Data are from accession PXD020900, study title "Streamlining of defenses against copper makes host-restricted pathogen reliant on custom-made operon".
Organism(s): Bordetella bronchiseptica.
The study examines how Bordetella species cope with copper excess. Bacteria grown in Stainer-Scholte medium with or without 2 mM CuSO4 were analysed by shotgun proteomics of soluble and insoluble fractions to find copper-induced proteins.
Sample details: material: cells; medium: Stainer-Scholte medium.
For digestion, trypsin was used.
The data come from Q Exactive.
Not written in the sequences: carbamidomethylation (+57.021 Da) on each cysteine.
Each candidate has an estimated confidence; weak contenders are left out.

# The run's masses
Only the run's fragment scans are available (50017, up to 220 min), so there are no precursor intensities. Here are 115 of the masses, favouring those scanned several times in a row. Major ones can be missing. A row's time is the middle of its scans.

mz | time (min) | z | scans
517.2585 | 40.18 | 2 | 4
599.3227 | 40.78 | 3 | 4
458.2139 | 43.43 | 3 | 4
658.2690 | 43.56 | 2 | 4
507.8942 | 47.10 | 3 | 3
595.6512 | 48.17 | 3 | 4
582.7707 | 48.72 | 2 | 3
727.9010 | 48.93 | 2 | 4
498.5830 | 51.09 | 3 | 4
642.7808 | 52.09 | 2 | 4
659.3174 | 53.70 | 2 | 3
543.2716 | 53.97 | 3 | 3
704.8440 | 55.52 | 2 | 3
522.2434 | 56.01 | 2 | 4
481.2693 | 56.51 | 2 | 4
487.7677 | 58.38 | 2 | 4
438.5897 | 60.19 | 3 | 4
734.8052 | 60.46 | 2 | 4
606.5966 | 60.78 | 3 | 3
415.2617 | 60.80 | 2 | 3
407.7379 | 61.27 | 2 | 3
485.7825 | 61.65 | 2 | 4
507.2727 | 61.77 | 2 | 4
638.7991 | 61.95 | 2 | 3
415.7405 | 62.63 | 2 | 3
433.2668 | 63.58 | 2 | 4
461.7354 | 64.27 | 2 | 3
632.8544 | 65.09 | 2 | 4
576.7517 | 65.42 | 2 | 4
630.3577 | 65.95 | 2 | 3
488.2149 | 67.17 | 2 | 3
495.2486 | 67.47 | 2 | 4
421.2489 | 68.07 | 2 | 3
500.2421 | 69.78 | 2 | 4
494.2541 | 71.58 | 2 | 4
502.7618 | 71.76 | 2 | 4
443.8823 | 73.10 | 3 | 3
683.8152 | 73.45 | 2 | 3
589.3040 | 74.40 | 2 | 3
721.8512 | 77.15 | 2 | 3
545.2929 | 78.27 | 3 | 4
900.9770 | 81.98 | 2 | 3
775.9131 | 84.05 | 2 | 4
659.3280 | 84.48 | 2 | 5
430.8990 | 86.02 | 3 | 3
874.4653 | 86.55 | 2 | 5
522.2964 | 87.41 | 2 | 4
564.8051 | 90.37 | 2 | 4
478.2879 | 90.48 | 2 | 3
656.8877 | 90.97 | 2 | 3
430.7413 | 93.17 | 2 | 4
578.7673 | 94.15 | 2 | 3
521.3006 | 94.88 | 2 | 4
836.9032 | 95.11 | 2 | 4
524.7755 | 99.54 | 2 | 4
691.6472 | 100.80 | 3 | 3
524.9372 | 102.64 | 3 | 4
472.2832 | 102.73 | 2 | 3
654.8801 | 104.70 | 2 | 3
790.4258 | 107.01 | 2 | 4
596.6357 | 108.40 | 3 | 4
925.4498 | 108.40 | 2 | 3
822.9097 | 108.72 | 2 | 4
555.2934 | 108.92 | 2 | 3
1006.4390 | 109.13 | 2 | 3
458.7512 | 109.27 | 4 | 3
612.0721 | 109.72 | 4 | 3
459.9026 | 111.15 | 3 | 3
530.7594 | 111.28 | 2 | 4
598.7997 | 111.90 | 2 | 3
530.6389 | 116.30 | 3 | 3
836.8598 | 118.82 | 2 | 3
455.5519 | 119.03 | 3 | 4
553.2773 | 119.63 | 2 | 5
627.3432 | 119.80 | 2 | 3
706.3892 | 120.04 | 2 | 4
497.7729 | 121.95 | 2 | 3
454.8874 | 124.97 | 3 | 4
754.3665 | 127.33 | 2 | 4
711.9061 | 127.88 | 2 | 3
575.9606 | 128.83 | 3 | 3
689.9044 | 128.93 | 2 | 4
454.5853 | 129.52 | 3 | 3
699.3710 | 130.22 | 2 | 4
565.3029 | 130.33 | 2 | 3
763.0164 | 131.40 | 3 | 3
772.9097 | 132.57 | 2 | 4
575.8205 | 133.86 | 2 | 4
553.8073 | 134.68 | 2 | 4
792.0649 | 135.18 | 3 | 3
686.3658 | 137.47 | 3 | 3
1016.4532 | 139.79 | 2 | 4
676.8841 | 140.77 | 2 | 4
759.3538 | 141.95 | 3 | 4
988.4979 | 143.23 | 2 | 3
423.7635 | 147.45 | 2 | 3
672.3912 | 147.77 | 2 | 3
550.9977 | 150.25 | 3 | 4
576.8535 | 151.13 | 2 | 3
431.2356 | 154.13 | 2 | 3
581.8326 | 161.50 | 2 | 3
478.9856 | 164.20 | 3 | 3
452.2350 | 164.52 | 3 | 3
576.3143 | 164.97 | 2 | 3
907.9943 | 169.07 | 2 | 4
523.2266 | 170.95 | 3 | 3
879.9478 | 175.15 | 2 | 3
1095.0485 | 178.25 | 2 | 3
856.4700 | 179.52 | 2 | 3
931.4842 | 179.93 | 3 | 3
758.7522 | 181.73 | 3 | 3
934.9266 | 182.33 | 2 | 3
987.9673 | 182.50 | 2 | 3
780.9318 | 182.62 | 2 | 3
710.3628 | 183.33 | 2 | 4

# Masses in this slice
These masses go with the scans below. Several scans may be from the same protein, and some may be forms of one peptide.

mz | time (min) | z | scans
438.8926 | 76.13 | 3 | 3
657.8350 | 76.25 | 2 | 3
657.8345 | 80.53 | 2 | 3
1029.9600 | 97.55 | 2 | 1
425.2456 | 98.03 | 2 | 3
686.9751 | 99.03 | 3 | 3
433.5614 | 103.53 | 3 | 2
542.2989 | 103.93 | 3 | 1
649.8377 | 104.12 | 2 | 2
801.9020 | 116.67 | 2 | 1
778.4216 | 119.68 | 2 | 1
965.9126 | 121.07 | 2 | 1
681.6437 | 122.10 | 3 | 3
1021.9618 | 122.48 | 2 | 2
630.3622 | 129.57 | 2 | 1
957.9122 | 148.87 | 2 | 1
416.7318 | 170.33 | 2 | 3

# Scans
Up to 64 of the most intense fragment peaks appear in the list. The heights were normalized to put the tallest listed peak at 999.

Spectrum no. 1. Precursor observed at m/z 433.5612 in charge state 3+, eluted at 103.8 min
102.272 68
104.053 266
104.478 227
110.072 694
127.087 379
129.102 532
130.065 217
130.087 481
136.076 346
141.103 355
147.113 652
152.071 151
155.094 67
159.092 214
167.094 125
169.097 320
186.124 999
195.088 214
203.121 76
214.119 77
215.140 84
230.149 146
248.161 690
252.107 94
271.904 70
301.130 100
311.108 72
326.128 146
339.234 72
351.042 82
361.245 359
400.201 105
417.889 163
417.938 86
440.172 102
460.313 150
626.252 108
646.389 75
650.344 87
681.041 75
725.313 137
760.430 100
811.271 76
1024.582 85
Peaks accounted for: 147.113 [y1 +K]; 248.161 [y2 +T]; 361.245 [y3 +L]; 460.313 [y4 +V]; 646.389 [y5 +W]; 760.430 [y6 +N]; 214.119 [b2 +NV]; 129.102 [y1-H2O]; 130.087 [y1-NH3]; 230.149 [y2-H2O]; 186.124 [a2]; 167.094 [internal-GH-CO]; 195.088 [internal-GH]; 215.140 [internal-LT]; 252.107 [internal-HN]; 301.130 [internal-NW]; 326.128 [internal-MGH]; 400.201 [internal-NWV]; 440.172 [internal-MGHN]; 104.053 [imm. M]; 110.072 [imm. H]; 159.092 [imm. W]
Possible identities:
#1 NVMGHNWVLTK, near certain, 99%
Source protein: Azurin (BB3856, P0A321)

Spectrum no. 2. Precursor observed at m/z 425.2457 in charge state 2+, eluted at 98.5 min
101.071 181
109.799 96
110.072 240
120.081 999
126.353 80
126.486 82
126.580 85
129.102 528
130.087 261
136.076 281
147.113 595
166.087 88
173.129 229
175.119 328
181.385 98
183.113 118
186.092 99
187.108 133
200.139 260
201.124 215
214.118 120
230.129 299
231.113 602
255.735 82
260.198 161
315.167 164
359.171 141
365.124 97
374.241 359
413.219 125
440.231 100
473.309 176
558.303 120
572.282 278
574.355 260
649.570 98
Peaks accounted for: 147.113 [y1 +K]; 260.198 [y2 +L]; 374.241 [y3 +N]; 473.309 [y4 +V]; 574.355 [y5 +T]; 129.102 [y1-H2O]; 130.087 [y1-NH3]; 359.171 [b3-H2O]; 572.282 [b5-H2O]; 101.071 [a1]; 173.129 [internal-TV-CO]; 183.113 [internal-TV-H2O]; 201.124 [internal-TV]; 214.118 [internal-VN]; 315.167 [internal-TVN]; 120.081 [imm. F]
Possible identities:
#1 QFTVNLK, near certain, 99%
Source protein: Azurin (BB3856, P0A321)

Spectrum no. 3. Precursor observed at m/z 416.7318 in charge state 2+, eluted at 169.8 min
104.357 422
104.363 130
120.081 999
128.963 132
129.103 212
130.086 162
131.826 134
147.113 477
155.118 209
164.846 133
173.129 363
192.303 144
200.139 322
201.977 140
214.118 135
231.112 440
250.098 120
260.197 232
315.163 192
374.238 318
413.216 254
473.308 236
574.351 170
Against scan 2, this peptide measures about 17.03 Da lighter. Recurring here: scan 2's y1, y2, y3, y4 and y5.
Peaks accounted for: 147.113 [y1 +K]; 260.197 [y2 +L]; 374.238 [y3 +N]; 473.308 [y4 +V]; 574.351 [y5 +T]; 129.103 [y1-H2O]; 130.086 [y1-NH3]; 231.112 [a2]; 214.118 [internal-VN]; 315.163 [internal-TVN]; 120.081 [imm. F]
Possible identities:
#1 [Gln->pyro-Glu]-QFTVNLK, near certain, 99%
Source protein: Azurin (BB3856, P0A321)

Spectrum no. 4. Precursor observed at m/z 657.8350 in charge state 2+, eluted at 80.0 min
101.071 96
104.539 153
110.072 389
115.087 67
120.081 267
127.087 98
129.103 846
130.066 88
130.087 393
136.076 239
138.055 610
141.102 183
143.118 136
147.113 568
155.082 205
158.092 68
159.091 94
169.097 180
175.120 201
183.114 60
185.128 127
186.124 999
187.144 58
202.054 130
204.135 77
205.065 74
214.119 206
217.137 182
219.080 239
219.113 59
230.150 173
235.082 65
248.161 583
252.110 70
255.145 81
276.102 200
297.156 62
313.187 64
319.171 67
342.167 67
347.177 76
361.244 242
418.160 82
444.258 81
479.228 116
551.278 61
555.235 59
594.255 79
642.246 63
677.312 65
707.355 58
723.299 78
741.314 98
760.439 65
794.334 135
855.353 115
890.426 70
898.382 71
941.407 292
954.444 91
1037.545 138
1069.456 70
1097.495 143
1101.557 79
Compared with scan 1, this peptide measures about 15.99 Da heavier. Shared peaks include scan 1's b2, y1, y2, y3 and y6.
Peaks accounted for: 147.113 [y1 +K]; 248.161 [y2 +T]; 361.244 [y3 +L]; 760.439 [y6 +NWV]; 1101.557 [y9 +M[Oxidation]GH]; 551.278 [y9²⁺]; 214.119 [b2 +NV]; 555.235 [b5 +M[Oxidation]GH]; 855.353 [b7 +NW]; 129.103 [y1-H2O]; 130.087 [y1-NH3]; 230.150 [y2-H2O]; 297.156 [b3-CH4SO]; 890.426 [b8-CH4SO]; 186.124 [a2]; 110.072 [imm. H]; 159.091 [imm. W]
Possible identities:
#1 NVM[Oxidation]GHNWVLTK, near certain, 99%
Source protein: Azurin (BB3856, P0A321)

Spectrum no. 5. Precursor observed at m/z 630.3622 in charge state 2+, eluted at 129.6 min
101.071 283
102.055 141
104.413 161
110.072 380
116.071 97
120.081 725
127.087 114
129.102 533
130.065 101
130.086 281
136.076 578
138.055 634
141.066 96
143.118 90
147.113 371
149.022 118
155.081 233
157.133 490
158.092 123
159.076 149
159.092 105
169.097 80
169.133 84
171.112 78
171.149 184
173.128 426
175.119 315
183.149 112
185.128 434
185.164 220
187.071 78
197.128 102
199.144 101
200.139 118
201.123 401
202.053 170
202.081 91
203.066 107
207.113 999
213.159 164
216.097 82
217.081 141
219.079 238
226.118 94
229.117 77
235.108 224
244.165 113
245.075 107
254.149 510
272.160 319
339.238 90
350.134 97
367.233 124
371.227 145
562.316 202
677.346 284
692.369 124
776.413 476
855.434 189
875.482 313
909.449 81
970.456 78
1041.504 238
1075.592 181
Peaks accounted for: 147.113 [y1 +K]; 562.316 [y5]; 677.346 [y6 +D]; 776.413 [y7 +V]; 875.482 [y8 +V]; 1075.592 [y10 +SL]; 185.128 [b2 +IA]; 272.160 [b3 +S]; 129.102 [y1-H2O]; 130.086 [y1-NH3]; 371.227 [y3-NH3]; 254.149 [b3-H2O]; 367.233 [b4-H2O]; 157.133 [a2]; 244.165 [a3]; 101.071 [imm. Q]
Possible identities:
#1 IASLVVDSSQIK, near certain, 99%
Source protein: Transcriptional regulator, IclR family, C-terminal domain protein (L490_2572, A0ABR4RDB6)

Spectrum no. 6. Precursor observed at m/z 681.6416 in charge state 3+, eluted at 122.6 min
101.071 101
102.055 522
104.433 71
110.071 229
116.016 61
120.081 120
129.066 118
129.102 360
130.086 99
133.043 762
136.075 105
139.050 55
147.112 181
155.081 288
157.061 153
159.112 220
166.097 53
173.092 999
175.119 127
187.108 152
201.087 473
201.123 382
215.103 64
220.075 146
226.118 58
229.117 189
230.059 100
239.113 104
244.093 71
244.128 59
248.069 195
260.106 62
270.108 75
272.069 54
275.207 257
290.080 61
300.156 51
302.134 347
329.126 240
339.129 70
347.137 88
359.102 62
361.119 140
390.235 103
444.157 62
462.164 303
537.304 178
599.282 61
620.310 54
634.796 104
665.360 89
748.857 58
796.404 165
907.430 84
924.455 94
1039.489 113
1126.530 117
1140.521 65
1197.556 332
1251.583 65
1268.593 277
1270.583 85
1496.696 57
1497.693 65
Peaks accounted for: 147.112 [y1 +K]; 275.207 [y2 +K]; 390.235 [y3 +D]; 537.304 [y4 +F]; 665.360 [y5 +Q]; 796.404 [y6 +M]; 924.455 [y7 +Q]; 1039.489 [y8 +D]; 1140.521 [y9 +T]; 1197.556 [y10 +G]; 599.282 [y10²⁺]; 1268.593 [y11 +A]; 634.796 [y11²⁺]; 1496.696 [y13 +DI]; 748.857 [y13²⁺]; 201.087 [b2 +AE]; 361.119 [b3 +C]; 129.102 [y1-H2O]; 130.086 [y1-NH3]; 187.108 [y3-NH3²⁺]; 907.430 [y7-NH3]; 1251.583 [y11-NH3]; 173.092 [a2]; 129.066 [internal-AG]; 201.123 [internal-DI-CO]; 215.103 [internal-VD]; 220.075 [internal-CS-CO]; 229.117 [internal-DI]; 230.059 [internal-CS-H2O]; 244.093 [internal-DQ]; 244.128 [internal-DK]; 248.069 [internal-CS]; 260.106 [internal-QM]; 272.069 [internal-EC-H2O]; 290.080 [internal-EC]; 300.156 [internal-DIA]; 302.134 [internal-SVD]; 329.126 [internal-CSV-H2O]; 347.137 [internal-CSV]; 462.164 [internal-CSVD]; 101.071 [imm. Q]; 102.055 [imm. E]; 120.081 [imm. F]; 133.043 [imm. C(cam)]; 1497.693 [y13 13C]
Possible identities:
#1 AECSVDIAGTDQMQFDKK, near certain, 99%
Source protein: Azurin (BB3856, P0A321)

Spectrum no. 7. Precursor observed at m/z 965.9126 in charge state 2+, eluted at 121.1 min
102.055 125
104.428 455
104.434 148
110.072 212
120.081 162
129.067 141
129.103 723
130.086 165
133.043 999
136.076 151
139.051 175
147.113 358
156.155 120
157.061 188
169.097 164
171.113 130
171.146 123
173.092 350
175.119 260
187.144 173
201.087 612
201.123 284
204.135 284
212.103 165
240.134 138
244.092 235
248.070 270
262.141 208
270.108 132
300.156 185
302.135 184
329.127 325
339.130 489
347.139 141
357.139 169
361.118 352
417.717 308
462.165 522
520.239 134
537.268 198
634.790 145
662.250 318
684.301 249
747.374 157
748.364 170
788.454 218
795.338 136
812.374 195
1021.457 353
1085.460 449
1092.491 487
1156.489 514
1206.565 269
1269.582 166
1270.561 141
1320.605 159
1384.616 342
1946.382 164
Against scan 6, the neutral mass is about 112.09 Da lighter. Recurring here: scan 6's b2, b3 and y1. Moved by the same mass: scan 6's y6 to 684.301 (y5 here), y10 to 1085.460 (y9 here), y11 to 1156.489 (y10 here), y13 to 1384.616 (y12 here).
Peaks accounted for: 147.113 [y1 +K]; 262.141 [y2 +D]; 537.268 [y4 +QF]; 684.301 [y5 +M[Oxidation]]; 1085.460 [y9]; 1156.489 [y10 +A]; 1269.582 [y11 +I]; 1384.616 [y12 +D]; 201.087 [b2 +AE]; 361.118 [b3 +C]; 662.250 [b6 +SVD]; 129.103 [y1-H2O]; 130.086 [y1-NH3]; 520.239 [y4-NH3]; 748.364 [y6-CH4SO]; 795.338 [y6-NH3]; 1021.457 [y9-CH4SO]; 1320.605 [y12-CH4SO]; 173.092 [a2]; 300.156 [internal-DIA]; 302.135 [internal-SVD]; 329.127 [internal-CSV-H2O]; 347.139 [internal-CSV]; 462.165 [internal-CSVD]; 102.055 [imm. E]; 120.081 [imm. F]; 133.043 [imm. C(cam)]
Possible identities:
#1 AECSVDIAGTDQM[Oxidation]QFDK, near certain, 99%
Source protein: Azurin (BB3856, P0A321)

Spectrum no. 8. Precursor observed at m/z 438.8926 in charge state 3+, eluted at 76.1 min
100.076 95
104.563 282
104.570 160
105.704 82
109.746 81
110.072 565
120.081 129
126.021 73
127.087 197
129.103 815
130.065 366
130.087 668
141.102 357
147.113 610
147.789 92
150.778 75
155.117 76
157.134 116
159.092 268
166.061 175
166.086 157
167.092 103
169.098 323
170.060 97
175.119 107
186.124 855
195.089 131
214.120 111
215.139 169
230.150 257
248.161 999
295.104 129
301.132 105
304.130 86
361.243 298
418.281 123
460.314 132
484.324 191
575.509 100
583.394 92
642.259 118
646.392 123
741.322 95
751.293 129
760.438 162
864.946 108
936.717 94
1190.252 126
Same neutral mass as scan 4, in a different charge state, but 4 min earlier. Shared peaks include scan 4's b2, y1, y2, y3 and y6.
Peaks accounted for: 147.113 [y1 +K]; 248.161 [y2 +T]; 361.243 [y3 +L]; 460.314 [y4 +V]; 646.392 [y5 +W]; 760.438 [y6 +N]; 214.120 [b2 +NV]; 129.103 [y1-H2O]; 130.087 [y1-NH3]; 230.150 [y2-H2O]; 186.124 [a2]; 167.092 [internal-GH-CO]; 195.089 [internal-GH]; 215.139 [internal-LT]; 301.132 [internal-NW]; 110.072 [imm. H]; 159.092 [imm. W]
Possible identities:
#1 NVM[Oxidation]GHNWVLTK, near certain, 99%
Source protein: Azurin (BB3856, P0A321)

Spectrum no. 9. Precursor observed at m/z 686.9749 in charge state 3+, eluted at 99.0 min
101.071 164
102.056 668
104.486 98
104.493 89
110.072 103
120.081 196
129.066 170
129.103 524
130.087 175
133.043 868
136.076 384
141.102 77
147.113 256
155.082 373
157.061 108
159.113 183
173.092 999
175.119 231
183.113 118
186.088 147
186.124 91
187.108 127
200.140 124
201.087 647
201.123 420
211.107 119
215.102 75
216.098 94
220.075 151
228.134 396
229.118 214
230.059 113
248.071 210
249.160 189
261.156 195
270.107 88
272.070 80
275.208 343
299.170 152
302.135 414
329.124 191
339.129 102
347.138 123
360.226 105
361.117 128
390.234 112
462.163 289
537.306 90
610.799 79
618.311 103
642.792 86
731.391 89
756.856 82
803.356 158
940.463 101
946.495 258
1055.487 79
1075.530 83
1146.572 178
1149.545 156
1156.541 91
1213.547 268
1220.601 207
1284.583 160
Against scan 6, the neutral mass is about 16.00 Da heavier. The peaks in common include that scan's b2, b3, y1, y2, y3 and y4. Moved by the same mass: that scan's y7 to 940.463, y8 to 1055.487, y9 to 1156.541, y10 to 1213.547, y11 to 1284.583.
Peaks accounted for: 147.113 [y1 +K]; 275.208 [y2 +K]; 390.234 [y3 +D]; 537.306 [y4 +F]; 940.463 [y7 +QM[Oxidation]Q]; 1055.487 [y8 +D]; 1156.541 [y9 +T]; 1213.547 [y10 +G]; 1284.583 [y11 +A]; 642.792 [y11²⁺]; 756.856 [y13²⁺ +DI]; 201.087 [b2 +AE]; 361.117 [b3 +C]; 129.103 [y1-H2O]; 130.087 [y1-NH3]; 187.108 [y3-NH3²⁺]; 610.799 [y11-CH4SO²⁺]; 173.092 [a2]; 302.135 [internal-SVD]; 347.138 [internal-CSV]; 462.163 [internal-CSVD]; 101.071 [imm. Q]; 102.056 [imm. E]; 120.081 [imm. F]; 133.043 [imm. C(cam)]
Possible identities:
#1 AECSVDIAGTDQM[Oxidation]QFDKK, near certain, 99%
Source protein: Azurin (BB3856, P0A321)

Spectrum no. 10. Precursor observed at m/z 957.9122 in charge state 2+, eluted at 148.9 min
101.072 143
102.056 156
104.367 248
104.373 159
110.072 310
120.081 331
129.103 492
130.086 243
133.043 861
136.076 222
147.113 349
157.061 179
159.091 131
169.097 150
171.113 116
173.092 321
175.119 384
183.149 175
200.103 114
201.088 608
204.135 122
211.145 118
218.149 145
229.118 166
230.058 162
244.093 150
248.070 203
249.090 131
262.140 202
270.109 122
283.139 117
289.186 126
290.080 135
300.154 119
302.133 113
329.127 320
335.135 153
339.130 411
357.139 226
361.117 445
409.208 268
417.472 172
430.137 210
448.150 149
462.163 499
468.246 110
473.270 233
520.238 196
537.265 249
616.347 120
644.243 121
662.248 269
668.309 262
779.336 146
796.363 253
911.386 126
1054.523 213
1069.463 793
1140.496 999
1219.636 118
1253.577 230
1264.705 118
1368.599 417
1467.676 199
Compared with scan 7, the neutral mass is about 16.00 Da lighter. Shared peaks include that scan's b2, b3, b6, y1, y2 and y4. Moved by the same mass: scan 7's y5 to 668.309, y9 to 1069.463, y10 to 1140.496, y11 to 1253.577, y12 to 1368.599.
Peaks accounted for: 147.113 [y1 +K]; 262.140 [y2 +D]; 409.208 [y3 +F]; 537.265 [y4 +Q]; 668.309 [y5 +M]; 796.363 [y6 +Q]; 911.386 [y7 +D]; 1069.463 [y9 +GT]; 1140.496 [y10 +A]; 1253.577 [y11 +I]; 1368.599 [y12 +D]; 1467.676 [y13 +V]; 201.088 [b2 +AE]; 361.117 [b3 +C]; 448.150 [b4 +S]; 662.248 [b6 +VD]; 129.103 [y1-H2O]; 130.086 [y1-NH3]; 520.238 [y4-NH3]; 779.336 [y6-NH3]; 430.137 [b4-H2O]; 173.092 [a2]; 229.118 [internal-DI]; 230.058 [internal-CS-H2O]; 244.093 [internal-DQ]; 248.070 [internal-CS]; 290.080 [internal-EC]; 300.154 [internal-DIA]; 302.133 [internal-SVD]; 462.163 [internal-CSVD]; 101.072 [imm. Q]; 102.056 [imm. E]; 120.081 [imm. F]; 133.043 [imm. C(cam)]
Possible identities:
#1 AECSVDIAGTDQMQFDK, near certain, 99%
Source protein: Azurin (BB3856, P0A321)

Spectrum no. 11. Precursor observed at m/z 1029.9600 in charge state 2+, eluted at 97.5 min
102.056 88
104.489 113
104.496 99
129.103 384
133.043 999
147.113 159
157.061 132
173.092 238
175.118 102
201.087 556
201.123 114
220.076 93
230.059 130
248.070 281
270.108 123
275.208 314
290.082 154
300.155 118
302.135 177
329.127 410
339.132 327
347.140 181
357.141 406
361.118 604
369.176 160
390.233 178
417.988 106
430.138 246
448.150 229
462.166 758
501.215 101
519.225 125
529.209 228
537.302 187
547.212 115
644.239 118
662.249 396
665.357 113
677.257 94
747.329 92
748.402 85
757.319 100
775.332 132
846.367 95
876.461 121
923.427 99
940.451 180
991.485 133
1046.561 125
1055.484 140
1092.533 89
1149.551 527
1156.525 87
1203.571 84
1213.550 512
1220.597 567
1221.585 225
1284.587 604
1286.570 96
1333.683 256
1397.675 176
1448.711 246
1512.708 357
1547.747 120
The same neutral mass as scan 9, at another charge. Shared peaks include that scan's y2, y3, y4, y7, y8, y9, y10 and y11.
Peaks accounted for: 147.113 [y1 +K]; 275.208 [y2 +K]; 390.233 [y3 +D]; 537.302 [y4 +F]; 665.357 [y5 +Q]; 940.451 [y7 +QM[Oxidation]]; 1055.484 [y8 +D]; 1156.525 [y9 +T]; 1213.550 [y10 +G]; 1284.587 [y11 +A]; 1397.675 [y12 +I]; 1512.708 [y13 +D]; 201.087 [b2 +AE]; 361.118 [b3 +C]; 448.150 [b4 +S]; 547.212 [b5 +V]; 662.249 [b6 +D]; 775.332 [b7 +I]; 846.367 [b8 +A]; 129.103 [y1-H2O]; 748.402 [y6-CH4SO]; 876.461 [y7-CH4SO]; 923.427 [y7-NH3]; 991.485 [y8-CH4SO]; 1092.533 [y9-CH4SO]; 1149.551 [y10-CH4SO]; 1220.597 [y11-CH4SO]; 1333.683 [y12-CH4SO]; 1448.711 [y13-CH4SO]; 430.138 [b4-H2O]; 529.209 [b5-H2O]; 644.239 [b6-H2O]; 757.319 [b7-H2O]; 173.092 [a2]; 519.225 [a5]; 747.329 [a7]; 220.076 [internal-CS-CO]; 230.059 [internal-CS-H2O]; 248.070 [internal-CS]; 290.082 [internal-EC]; 300.155 [internal-DIA]; 302.135 [internal-SVD]; 329.127 [internal-CSV-H2O]; 347.140 [internal-CSV]; 462.166 [internal-CSVD]; 102.056 [imm. E]; 133.043 [imm. C(cam)]
Possible identities:
#1 AECSVDIAGTDQM[Oxidation]QFDKK, near certain, 99%
Source protein: Azurin (BB3856, P0A321)

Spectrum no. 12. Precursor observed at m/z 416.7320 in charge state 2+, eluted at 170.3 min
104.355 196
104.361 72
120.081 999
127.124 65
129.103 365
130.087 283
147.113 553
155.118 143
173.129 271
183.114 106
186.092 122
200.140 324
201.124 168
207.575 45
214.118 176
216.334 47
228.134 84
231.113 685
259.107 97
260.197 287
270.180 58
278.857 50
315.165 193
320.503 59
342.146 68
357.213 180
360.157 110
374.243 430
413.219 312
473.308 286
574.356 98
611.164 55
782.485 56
Same precursor as scan 3. The peaks in common include scan 3's y1, y2, y3, y4 and y5.
Peaks accounted for: 147.113 [y1 +K]; 260.197 [y2 +L]; 374.243 [y3 +N]; 473.308 [y4 +V]; 574.356 [y5 +T]; 259.107 [b2 +[Gln->pyro-Glu]-QF]; 360.157 [b3 +T]; 129.103 [y1-H2O]; 130.087 [y1-NH3]; 357.213 [y3-NH3]; 342.146 [b3-H2O]; 231.113 [a2]; 173.129 [internal-TV-CO]; 183.114 [internal-TV-H2O]; 200.140 [internal-NL-CO]; 201.124 [internal-TV]; 214.118 [internal-VN]; 228.134 [internal-NL]; 315.165 [internal-TVN]; 120.081 [imm. F]
Possible identities:
#1 [Gln->pyro-Glu]-QFTVNLK, near certain, 99%
Source protein: Azurin (BB3856, P0A321)

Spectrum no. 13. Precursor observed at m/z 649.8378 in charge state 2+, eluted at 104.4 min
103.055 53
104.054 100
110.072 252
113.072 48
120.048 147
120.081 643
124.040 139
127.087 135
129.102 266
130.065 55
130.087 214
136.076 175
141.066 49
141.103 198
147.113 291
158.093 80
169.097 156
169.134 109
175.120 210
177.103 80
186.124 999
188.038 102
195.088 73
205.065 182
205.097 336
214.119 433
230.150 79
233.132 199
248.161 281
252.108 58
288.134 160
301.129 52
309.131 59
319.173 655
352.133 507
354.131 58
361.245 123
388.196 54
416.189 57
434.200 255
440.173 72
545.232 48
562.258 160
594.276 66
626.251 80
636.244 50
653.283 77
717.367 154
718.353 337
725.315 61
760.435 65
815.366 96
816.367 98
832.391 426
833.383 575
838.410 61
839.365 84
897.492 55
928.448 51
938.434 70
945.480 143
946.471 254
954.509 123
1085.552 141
Same neutral mass as scan 1, in a different charge state. Recurring here: scan 1's b2, y1, y2, y3 and y6.
Peaks accounted for: 147.113 [y1 +K]; 248.161 [y2 +T]; 361.245 [y3 +L]; 760.435 [y6 +NWV]; 897.492 [y7 +H]; 954.509 [y8 +G]; 1085.552 [y9 +M]; 214.119 [b2 +NV]; 653.283 [b6]; 839.365 [b7 +W]; 938.434 [b8 +V]; 129.102 [y1-H2O]; 130.087 [y1-NH3]; 230.150 [y2-H2O]; 186.124 [a2]; 309.131 [internal-GHN]; 440.173 [internal-MGHN]; 104.054 [imm. M]; 110.072 [imm. H]
Possible identities:
#1 NVMGHNWVLTK, near certain, 99%
Source protein: Azurin (BB3856, P0A321)

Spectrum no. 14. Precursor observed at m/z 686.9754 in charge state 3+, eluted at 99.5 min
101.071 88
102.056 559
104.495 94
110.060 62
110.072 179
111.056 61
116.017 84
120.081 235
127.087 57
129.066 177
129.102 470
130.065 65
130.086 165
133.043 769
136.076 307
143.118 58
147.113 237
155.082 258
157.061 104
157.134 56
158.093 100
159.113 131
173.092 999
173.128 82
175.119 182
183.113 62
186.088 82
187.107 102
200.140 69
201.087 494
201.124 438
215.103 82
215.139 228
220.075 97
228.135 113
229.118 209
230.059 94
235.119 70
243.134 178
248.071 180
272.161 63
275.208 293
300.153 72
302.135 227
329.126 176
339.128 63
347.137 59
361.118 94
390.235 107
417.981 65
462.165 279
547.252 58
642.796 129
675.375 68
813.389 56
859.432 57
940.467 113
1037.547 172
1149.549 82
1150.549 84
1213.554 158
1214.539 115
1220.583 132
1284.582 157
The same neutral mass as scan 11, at another charge, but 2 min later. Shared peaks include that scan's b2, b3, y1, y2, y3, y10 and y11.
Peaks accounted for: 147.113 [y1 +K]; 275.208 [y2 +K]; 390.235 [y3 +D]; 1213.554 [y10]; 1284.582 [y11 +A]; 642.796 [y11²⁺]; 201.087 [b2 +AE]; 361.118 [b3 +C]; 129.102 [y1-H2O]; 130.086 [y1-NH3]; 187.107 [y3-NH3²⁺]; 1149.549 [y10-CH4SO]; 173.092 [a2]; 300.153 [internal-DIA]; 302.135 [internal-SVD]; 329.126 [internal-CSV-H2O]; 347.137 [internal-CSV]; 462.165 [internal-CSVD]; 101.071 [imm. Q]; 102.056 [imm. E]; 120.081 [imm. F]; 133.043 [imm. C(cam)]; 1150.549 [y10-CH4SO 13C]
Possible identities:
#1 AECSVDIAGTDQM[Oxidation]QFDKK, very likely, 90%
Source protein: Azurin (BB3856, P0A321)

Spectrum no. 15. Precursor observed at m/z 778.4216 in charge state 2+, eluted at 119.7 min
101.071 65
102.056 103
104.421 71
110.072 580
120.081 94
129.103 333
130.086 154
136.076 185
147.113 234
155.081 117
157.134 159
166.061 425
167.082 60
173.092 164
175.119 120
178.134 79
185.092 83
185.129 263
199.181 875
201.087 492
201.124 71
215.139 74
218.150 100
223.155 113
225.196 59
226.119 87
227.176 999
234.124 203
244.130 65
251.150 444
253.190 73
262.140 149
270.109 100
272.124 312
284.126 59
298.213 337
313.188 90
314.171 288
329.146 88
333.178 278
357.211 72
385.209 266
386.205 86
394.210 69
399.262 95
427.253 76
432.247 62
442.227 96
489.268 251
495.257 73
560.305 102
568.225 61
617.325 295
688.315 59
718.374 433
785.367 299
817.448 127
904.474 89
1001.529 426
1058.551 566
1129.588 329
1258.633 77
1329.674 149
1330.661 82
Peaks accounted for: 147.113 [y1 +K]; 262.140 [y2 +D]; 333.178 [y3 +A]; 432.247 [y4 +V]; 489.268 [y5 +G]; 560.305 [y6 +A]; 617.325 [y7 +G]; 718.374 [y8 +T]; 817.448 [y9 +V]; 904.474 [y10 +S]; 1001.529 [y11 +P]; 1058.551 [y12 +G]; 1129.588 [y13 +A]; 1258.633 [y14 +E]; 1329.674 [y15 +A]; 227.176 [b2 +IL]; 298.213 [b3 +A]; 427.253 [b4 +E]; 129.103 [y1-H2O]; 130.086 [y1-NH3]; 244.130 [y2-H2O]; 199.181 [a2]; 399.262 [a4]; 155.081 [internal-GP]; 157.134 [internal-LA-CO]; 167.082 [internal-PS-H2O]; 173.092 [internal-AE-CO]; 185.092 [internal-PS]; 185.129 [internal-LA]; 201.087 [internal-AE]; 201.124 [internal-VT]; 226.119 [internal-AGP]; 272.124 [internal-AEA]; 314.171 [internal-LAE]; 329.146 [internal-AEAG]; 385.209 [internal-LAEA]; 442.227 [internal-PSVTG]; 102.056 [imm. E]
Possible identities:
#1 ILAEAGPSVTGAGVADK, near certain, 99%
Source protein: Transcriptional regulator, IclR family, C-terminal domain protein (L490_2572, A0ABR4RDB6)

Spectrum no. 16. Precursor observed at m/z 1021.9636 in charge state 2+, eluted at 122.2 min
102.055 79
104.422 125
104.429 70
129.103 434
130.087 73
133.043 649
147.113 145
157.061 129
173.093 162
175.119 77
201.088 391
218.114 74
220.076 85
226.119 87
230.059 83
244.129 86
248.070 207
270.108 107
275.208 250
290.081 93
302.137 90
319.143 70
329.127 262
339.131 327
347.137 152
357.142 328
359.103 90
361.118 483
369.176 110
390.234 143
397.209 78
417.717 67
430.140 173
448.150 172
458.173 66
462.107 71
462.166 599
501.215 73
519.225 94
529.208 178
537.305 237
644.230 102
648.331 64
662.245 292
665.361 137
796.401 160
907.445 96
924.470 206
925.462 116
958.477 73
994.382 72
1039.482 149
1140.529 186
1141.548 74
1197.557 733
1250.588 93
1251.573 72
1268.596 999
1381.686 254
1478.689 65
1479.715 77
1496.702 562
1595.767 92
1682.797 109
Same neutral mass as scan 6, in a different charge state and at about the same time. Shared peaks include that scan's y5, y6, y7, y8, y9, y10, y11 and y13.
Peaks accounted for: 147.113 [y1 +K]; 275.208 [y2 +K]; 390.234 [y3 +D]; 537.305 [y4 +F]; 665.361 [y5 +Q]; 796.401 [y6 +M]; 924.470 [y7 +Q]; 1039.482 [y8 +D]; 1140.529 [y9 +T]; 1197.557 [y10 +G]; 1268.596 [y11 +A]; 1381.686 [y12 +I]; 1496.702 [y13 +D]; 1595.767 [y14 +V]; 1682.797 [y15 +S]; 201.088 [b2 +AE]; 361.118 [b3 +C]; 448.150 [b4 +S]; 662.245 [b6 +VD]; 129.103 [y1-H2O]; 130.087 [y1-NH3]; 648.331 [y5-NH3]; 907.445 [y7-NH3]; 1250.588 [y11-H2O]; 1251.573 [y11-NH3]; 1478.689 [y13-H2O]; 430.140 [b4-H2O]; 529.208 [b5-H2O]; 644.230 [b6-H2O]; 173.093 [a2]; 220.076 [internal-CS-CO]; 230.059 [internal-CS-H2O]; 244.129 [internal-DK]; 248.070 [internal-CS]; 290.081 [internal-EC]; 302.137 [internal-SVD]; 329.127 [internal-CSV-H2O]; 347.137 [internal-CSV]; 462.166 [internal-CSVD]; 102.055 [imm. E]; 133.043 [imm. C(cam)]
Possible identities:
#1 AECSVDIAGTDQMQFDKK, near certain, 99%
Source protein: Azurin (BB3856, P0A321)

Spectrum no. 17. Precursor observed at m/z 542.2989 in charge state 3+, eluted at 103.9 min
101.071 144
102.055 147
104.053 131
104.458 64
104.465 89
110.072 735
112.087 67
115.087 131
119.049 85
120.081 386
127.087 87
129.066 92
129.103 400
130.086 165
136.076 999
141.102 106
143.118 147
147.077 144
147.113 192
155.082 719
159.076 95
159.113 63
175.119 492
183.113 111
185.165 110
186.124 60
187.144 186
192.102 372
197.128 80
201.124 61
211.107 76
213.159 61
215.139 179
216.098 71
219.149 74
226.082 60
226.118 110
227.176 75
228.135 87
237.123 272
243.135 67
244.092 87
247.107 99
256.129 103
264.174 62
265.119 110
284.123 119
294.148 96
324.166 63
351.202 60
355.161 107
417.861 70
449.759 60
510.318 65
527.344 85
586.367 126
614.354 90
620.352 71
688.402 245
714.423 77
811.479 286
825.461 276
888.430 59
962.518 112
Peaks accounted for: 175.119 [y1 +R]; 688.402 [y6]; 825.461 [y7 +H]; 962.518 [y8 +H]; 265.119 [b2 +YT]; 614.354 [y5-NH3]; 247.107 [b2-H2O]; 237.123 [a2]; 324.166 [internal-SVH]; 102.055 [imm. E]; 110.072 [imm. H]; 112.087 [imm. R-NH3]; 136.076 [imm. Y]
Possible identities:
#1 YTIVSVHHGTELLR, very likely, 90%
Source protein: Transcriptional regulator, IclR family, C-terminal domain protein (L490_2572, A0ABR4RDB6)

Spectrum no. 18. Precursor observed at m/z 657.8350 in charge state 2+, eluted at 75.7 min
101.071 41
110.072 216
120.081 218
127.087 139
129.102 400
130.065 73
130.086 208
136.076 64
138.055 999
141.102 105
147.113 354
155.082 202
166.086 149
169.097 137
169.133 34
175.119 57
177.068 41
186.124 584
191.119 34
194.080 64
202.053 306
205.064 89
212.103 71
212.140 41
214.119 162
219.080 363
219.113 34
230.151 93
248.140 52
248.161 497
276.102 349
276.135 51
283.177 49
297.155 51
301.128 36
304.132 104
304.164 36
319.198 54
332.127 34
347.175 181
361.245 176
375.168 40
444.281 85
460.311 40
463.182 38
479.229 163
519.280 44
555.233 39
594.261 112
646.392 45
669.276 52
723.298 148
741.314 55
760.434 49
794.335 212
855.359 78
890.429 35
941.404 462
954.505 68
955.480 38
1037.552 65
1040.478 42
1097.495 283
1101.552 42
Same precursor as scan 4, but 4 min earlier. The peaks in common include scan 4's b2, b5, b7, y1, y2, y3, y6 and y9.
Peaks accounted for: 147.113 [y1 +K]; 248.161 [y2 +T]; 361.245 [y3 +L]; 460.311 [y4 +V]; 646.392 [y5 +W]; 760.434 [y6 +N]; 1101.552 [y9 +M[Oxidation]GH]; 214.119 [b2 +NV]; 555.233 [b5 +M[Oxidation]GH]; 669.276 [b6 +N]; 855.359 [b7 +W]; 129.102 [y1-H2O]; 130.086 [y1-NH3]; 230.151 [y2-H2O]; 1037.552 [y9-CH4SO]; 297.155 [b3-CH4SO]; 890.429 [b8-CH4SO]; 186.124 [a2]; 304.132 [internal-VM[Oxidation]G]; 110.072 [imm. H]
Possible identities:
#1 NVM[Oxidation]GHNWVLTK, near certain, 99%
Source protein: Azurin (BB3856, P0A321)
Likely co-fragmented peptide: AM[Oxidation]GVFAEDCATK/2 at m/z 658.29, with 219.080 [b2]; 276.102 [b3]; 319.198 [y3]; 375.168 [b4]; 479.229 [y4]; 723.298 [y6]; 794.335 [y7]; 941.404 [y8]; 1040.478 [y9]; 1097.495 [y10]

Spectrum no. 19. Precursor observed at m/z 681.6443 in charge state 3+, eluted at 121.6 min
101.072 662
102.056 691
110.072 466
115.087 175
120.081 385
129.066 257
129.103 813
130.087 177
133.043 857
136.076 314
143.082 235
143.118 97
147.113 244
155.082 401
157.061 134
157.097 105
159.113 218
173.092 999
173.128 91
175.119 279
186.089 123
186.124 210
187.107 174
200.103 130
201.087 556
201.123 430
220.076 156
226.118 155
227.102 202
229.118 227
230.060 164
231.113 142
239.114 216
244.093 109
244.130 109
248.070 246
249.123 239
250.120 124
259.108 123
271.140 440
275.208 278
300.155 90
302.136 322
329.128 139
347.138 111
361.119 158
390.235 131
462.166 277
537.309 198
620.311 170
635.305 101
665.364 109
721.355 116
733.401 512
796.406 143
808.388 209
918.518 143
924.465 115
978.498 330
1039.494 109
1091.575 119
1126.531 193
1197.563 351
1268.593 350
The same neutral mass as scan 16, at another charge. Shared peaks include that scan's y3, y4, y5, y6, y7, y8, y10 and y11.
Peaks accounted for: 147.113 [y1 +K]; 275.208 [y2 +K]; 390.235 [y3 +D]; 537.309 [y4 +F]; 665.364 [y5 +Q]; 796.406 [y6 +M]; 924.465 [y7 +Q]; 1039.494 [y8 +D]; 1197.563 [y10 +GT]; 1268.593 [y11 +A]; 201.087 [b2 +AE]; 361.119 [b3 +C]; 129.103 [y1-H2O]; 130.087 [y1-NH3]; 187.107 [y3-NH3²⁺]; 173.092 [a2]; 300.155 [internal-DIA]; 302.136 [internal-SVD]; 329.128 [internal-CSV-H2O]; 347.138 [internal-CSV]; 462.166 [internal-CSVD]; 101.072 [imm. Q]; 102.056 [imm. E]; 120.081 [imm. F]; 133.043 [imm. C(cam)]
Possible identities:
#1 AECSVDIAGTDQMQFDKK, near certain, 99%
Source protein: Azurin (BB3856, P0A321)

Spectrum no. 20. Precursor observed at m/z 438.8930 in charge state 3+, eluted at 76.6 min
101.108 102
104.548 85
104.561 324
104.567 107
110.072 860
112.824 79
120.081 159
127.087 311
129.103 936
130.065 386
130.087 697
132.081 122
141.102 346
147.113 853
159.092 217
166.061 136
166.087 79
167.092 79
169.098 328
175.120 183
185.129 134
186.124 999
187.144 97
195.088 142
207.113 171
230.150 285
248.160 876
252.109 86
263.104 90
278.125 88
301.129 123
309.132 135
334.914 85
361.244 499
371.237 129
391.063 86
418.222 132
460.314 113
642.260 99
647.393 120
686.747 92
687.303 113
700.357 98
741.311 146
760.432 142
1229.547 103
The same precursor as scan 8. The peaks in common include scan 8's y1, y2, y3, y4 and y6.
Peaks accounted for: 147.113 [y1 +K]; 248.160 [y2 +T]; 361.244 [y3 +L]; 460.314 [y4 +V]; 760.432 [y6 +NW]; 278.125 [b5²⁺]; 129.103 [y1-H2O]; 130.087 [y1-NH3]; 230.150 [y2-H2O]; 186.124 [a2]; 167.092 [internal-GH-CO]; 195.088 [internal-GH]; 252.109 [internal-HN]; 301.129 [internal-NW]; 309.132 [internal-GHN]; 101.108 [imm. K]; 110.072 [imm. H]; 159.092 [imm. W]
Possible identities:
#1 NVM[Oxidation]GHNWVLTK, near certain, 99%
Source protein: Azurin (BB3856, P0A321)

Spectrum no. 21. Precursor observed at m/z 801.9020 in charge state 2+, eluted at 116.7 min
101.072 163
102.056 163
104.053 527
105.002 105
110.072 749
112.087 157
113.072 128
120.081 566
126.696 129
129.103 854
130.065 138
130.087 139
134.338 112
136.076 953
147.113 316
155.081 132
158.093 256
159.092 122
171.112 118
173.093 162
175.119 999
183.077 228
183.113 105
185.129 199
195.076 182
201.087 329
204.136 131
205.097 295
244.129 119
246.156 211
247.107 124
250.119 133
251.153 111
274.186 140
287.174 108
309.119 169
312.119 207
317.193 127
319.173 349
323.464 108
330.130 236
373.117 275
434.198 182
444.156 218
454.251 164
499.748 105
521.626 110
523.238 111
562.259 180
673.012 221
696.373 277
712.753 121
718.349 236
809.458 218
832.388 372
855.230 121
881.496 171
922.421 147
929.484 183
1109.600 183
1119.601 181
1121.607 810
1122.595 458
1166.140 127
Peaks accounted for: 175.119 [y1 +R]; 246.156 [y2 +A]; 317.193 [y3 +A]; 454.251 [y4 +H]; 696.373 [y6 +IE]; 809.458 [y7 +L]; 1109.600 [y10 +TQA]; 201.087 [b2 +EA]; 330.130 [b3 +E]; 158.093 [y1-NH3]; 183.077 [b2-H2O]; 312.119 [b3-H2O]; 102.056 [a1]; 173.093 [a2]; 101.072 [imm. Q]; 110.072 [imm. H]; 112.087 [imm. R-NH3]; 136.076 [imm. Y]
Possible identities:
#1 EAEYTQALIEHAAR isolated at M+1, near certain, 99%
Source protein: Transcriptional regulator, IclR family, C-terminal domain protein (L490_2572, A0ABR4RDB6)

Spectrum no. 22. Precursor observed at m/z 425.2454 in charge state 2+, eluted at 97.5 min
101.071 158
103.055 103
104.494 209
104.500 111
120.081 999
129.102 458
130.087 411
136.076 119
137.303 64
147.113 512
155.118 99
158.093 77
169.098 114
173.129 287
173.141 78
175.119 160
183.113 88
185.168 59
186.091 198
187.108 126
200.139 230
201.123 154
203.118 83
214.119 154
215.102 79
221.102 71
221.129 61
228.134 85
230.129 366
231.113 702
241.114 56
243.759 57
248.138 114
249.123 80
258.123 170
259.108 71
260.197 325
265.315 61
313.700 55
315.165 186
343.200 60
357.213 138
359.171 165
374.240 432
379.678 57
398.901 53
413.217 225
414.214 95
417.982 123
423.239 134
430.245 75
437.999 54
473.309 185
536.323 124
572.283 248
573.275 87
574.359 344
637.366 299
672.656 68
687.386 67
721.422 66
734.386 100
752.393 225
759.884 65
Same precursor as scan 2. The peaks in common include that scan's y1, y2, y3, y4 and y5.
Peaks accounted for: 147.113 [y1 +K]; 260.197 [y2 +L]; 374.240 [y3 +N]; 473.309 [y4 +V]; 574.359 [y5 +T]; 721.422 [y6 +F]; 129.102 [y1-H2O]; 130.087 [y1-NH3]; 357.213 [y3-NH3]; 258.123 [b2-H2O]; 259.108 [b2-NH3]; 359.171 [b3-H2O]; 572.283 [b5-H2O]; 101.071 [a1]; 248.138 [a2]; 315.165 [internal-TVN]; 120.081 [imm. F]
Possible identities:
#1 QFTVNLK, near certain, 99%
Source protein: Azurin (BB3856, P0A321)

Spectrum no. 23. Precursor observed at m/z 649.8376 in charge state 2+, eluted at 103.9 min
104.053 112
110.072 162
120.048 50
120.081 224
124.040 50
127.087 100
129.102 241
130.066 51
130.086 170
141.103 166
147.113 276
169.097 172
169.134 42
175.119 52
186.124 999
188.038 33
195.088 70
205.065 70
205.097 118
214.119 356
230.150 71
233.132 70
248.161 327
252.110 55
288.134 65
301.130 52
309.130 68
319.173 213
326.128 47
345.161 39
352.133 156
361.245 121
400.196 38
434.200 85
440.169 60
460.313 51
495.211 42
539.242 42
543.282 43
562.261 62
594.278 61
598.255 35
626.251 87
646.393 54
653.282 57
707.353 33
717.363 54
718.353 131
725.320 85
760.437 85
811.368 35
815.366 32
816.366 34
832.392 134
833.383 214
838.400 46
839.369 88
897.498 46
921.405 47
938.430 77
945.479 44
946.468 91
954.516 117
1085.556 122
The same precursor as scan 13. The peaks in common include scan 13's b8, y1, y2, y3, y6, y7, y8 and y9.
Peaks accounted for: 147.113 [y1 +K]; 248.161 [y2 +T]; 361.245 [y3 +L]; 460.313 [y4 +V]; 646.393 [y5 +W]; 760.437 [y6 +N]; 897.498 [y7 +H]; 954.516 [y8 +G]; 1085.556 [y9 +M]; 543.282 [y9²⁺]; 214.119 [b2 +NV]; 345.161 [b3 +M]; 539.242 [b5 +GH]; 653.282 [b6 +N]; 839.369 [b7 +W]; 938.430 [b8 +V]; 129.102 [y1-H2O]; 130.086 [y1-NH3]; 230.150 [y2-H2O]; 921.405 [b8-NH3]; 186.124 [a2]; 811.368 [a7]; 195.088 [internal-GH]; 252.110 [internal-HN]; 301.130 [internal-NW]; 309.130 [internal-GHN]; 326.128 [internal-MGH]; 400.196 [internal-NWV]; 440.169 [internal-MGHN]; 495.211 [internal-GHNW]; 104.053 [imm. M]; 110.072 [imm. H]
Possible identities:
#1 NVMGHNWVLTK, near certain, 99%
Source protein: Azurin (BB3856, P0A321)

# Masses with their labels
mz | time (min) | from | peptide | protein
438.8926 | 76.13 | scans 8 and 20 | NVM[Oxidation]GHNWVLTK | BB3856
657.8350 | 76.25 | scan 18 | NVM[Oxidation]GHNWVLTK | BB3856
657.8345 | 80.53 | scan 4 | NVM[Oxidation]GHNWVLTK | BB3856
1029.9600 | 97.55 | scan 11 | AECSVDIAGTDQM[Oxidation]QFDKK | BB3856
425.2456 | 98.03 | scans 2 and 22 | QFTVNLK | BB3856
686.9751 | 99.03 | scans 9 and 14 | AECSVDIAGTDQM[Oxidation]QFDKK | BB3856
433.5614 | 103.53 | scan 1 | NVMGHNWVLTK | BB3856
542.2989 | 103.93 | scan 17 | YTIVSVHHGTELLR | Transcriptional regulator, IclR family, C-terminal domain protein (A0ABR4RDB6)
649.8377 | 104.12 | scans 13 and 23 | NVMGHNWVLTK | BB3856
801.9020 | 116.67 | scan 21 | EAEYTQALIEHAAR isolated at M+1 | Transcriptional regulator, IclR family, C-terminal domain protein (A0ABR4RDB6)
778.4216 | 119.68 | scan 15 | ILAEAGPSVTGAGVADK | Transcriptional regulator, IclR family, C-terminal domain protein (A0ABR4RDB6)
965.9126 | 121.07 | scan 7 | AECSVDIAGTDQM[Oxidation]QFDK | BB3856
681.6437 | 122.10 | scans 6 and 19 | AECSVDIAGTDQMQFDKK | BB3856
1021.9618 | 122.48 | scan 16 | AECSVDIAGTDQMQFDKK | BB3856
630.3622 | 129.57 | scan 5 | IASLVVDSSQIK | Transcriptional regulator, IclR family, C-terminal domain protein (A0ABR4RDB6)
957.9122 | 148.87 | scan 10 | AECSVDIAGTDQMQFDK | BB3856
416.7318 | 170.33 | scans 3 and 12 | [Gln->pyro-Glu]-QFTVNLK | BB3856

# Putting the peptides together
- Scans 1, 2, 3, 4, 6, 7, 8, 9, 10, 11, 12, 13, 14, 16, 18, 19, 20, 22 and 23: 4 peptides of Azurin (BB3856, P0A321). These scans cover residues 22-39, 49-55 and 63-73 of its 150 residues.
- Scans 5, 15, 17 and 21: 4 peptides of Transcriptional regulator, IclR family, C-terminal domain protein (L490_2572, A0ABR4RDB6). These scans cover residues 78-89, 119-132, 164-180 and 237-250 of its 275 residues.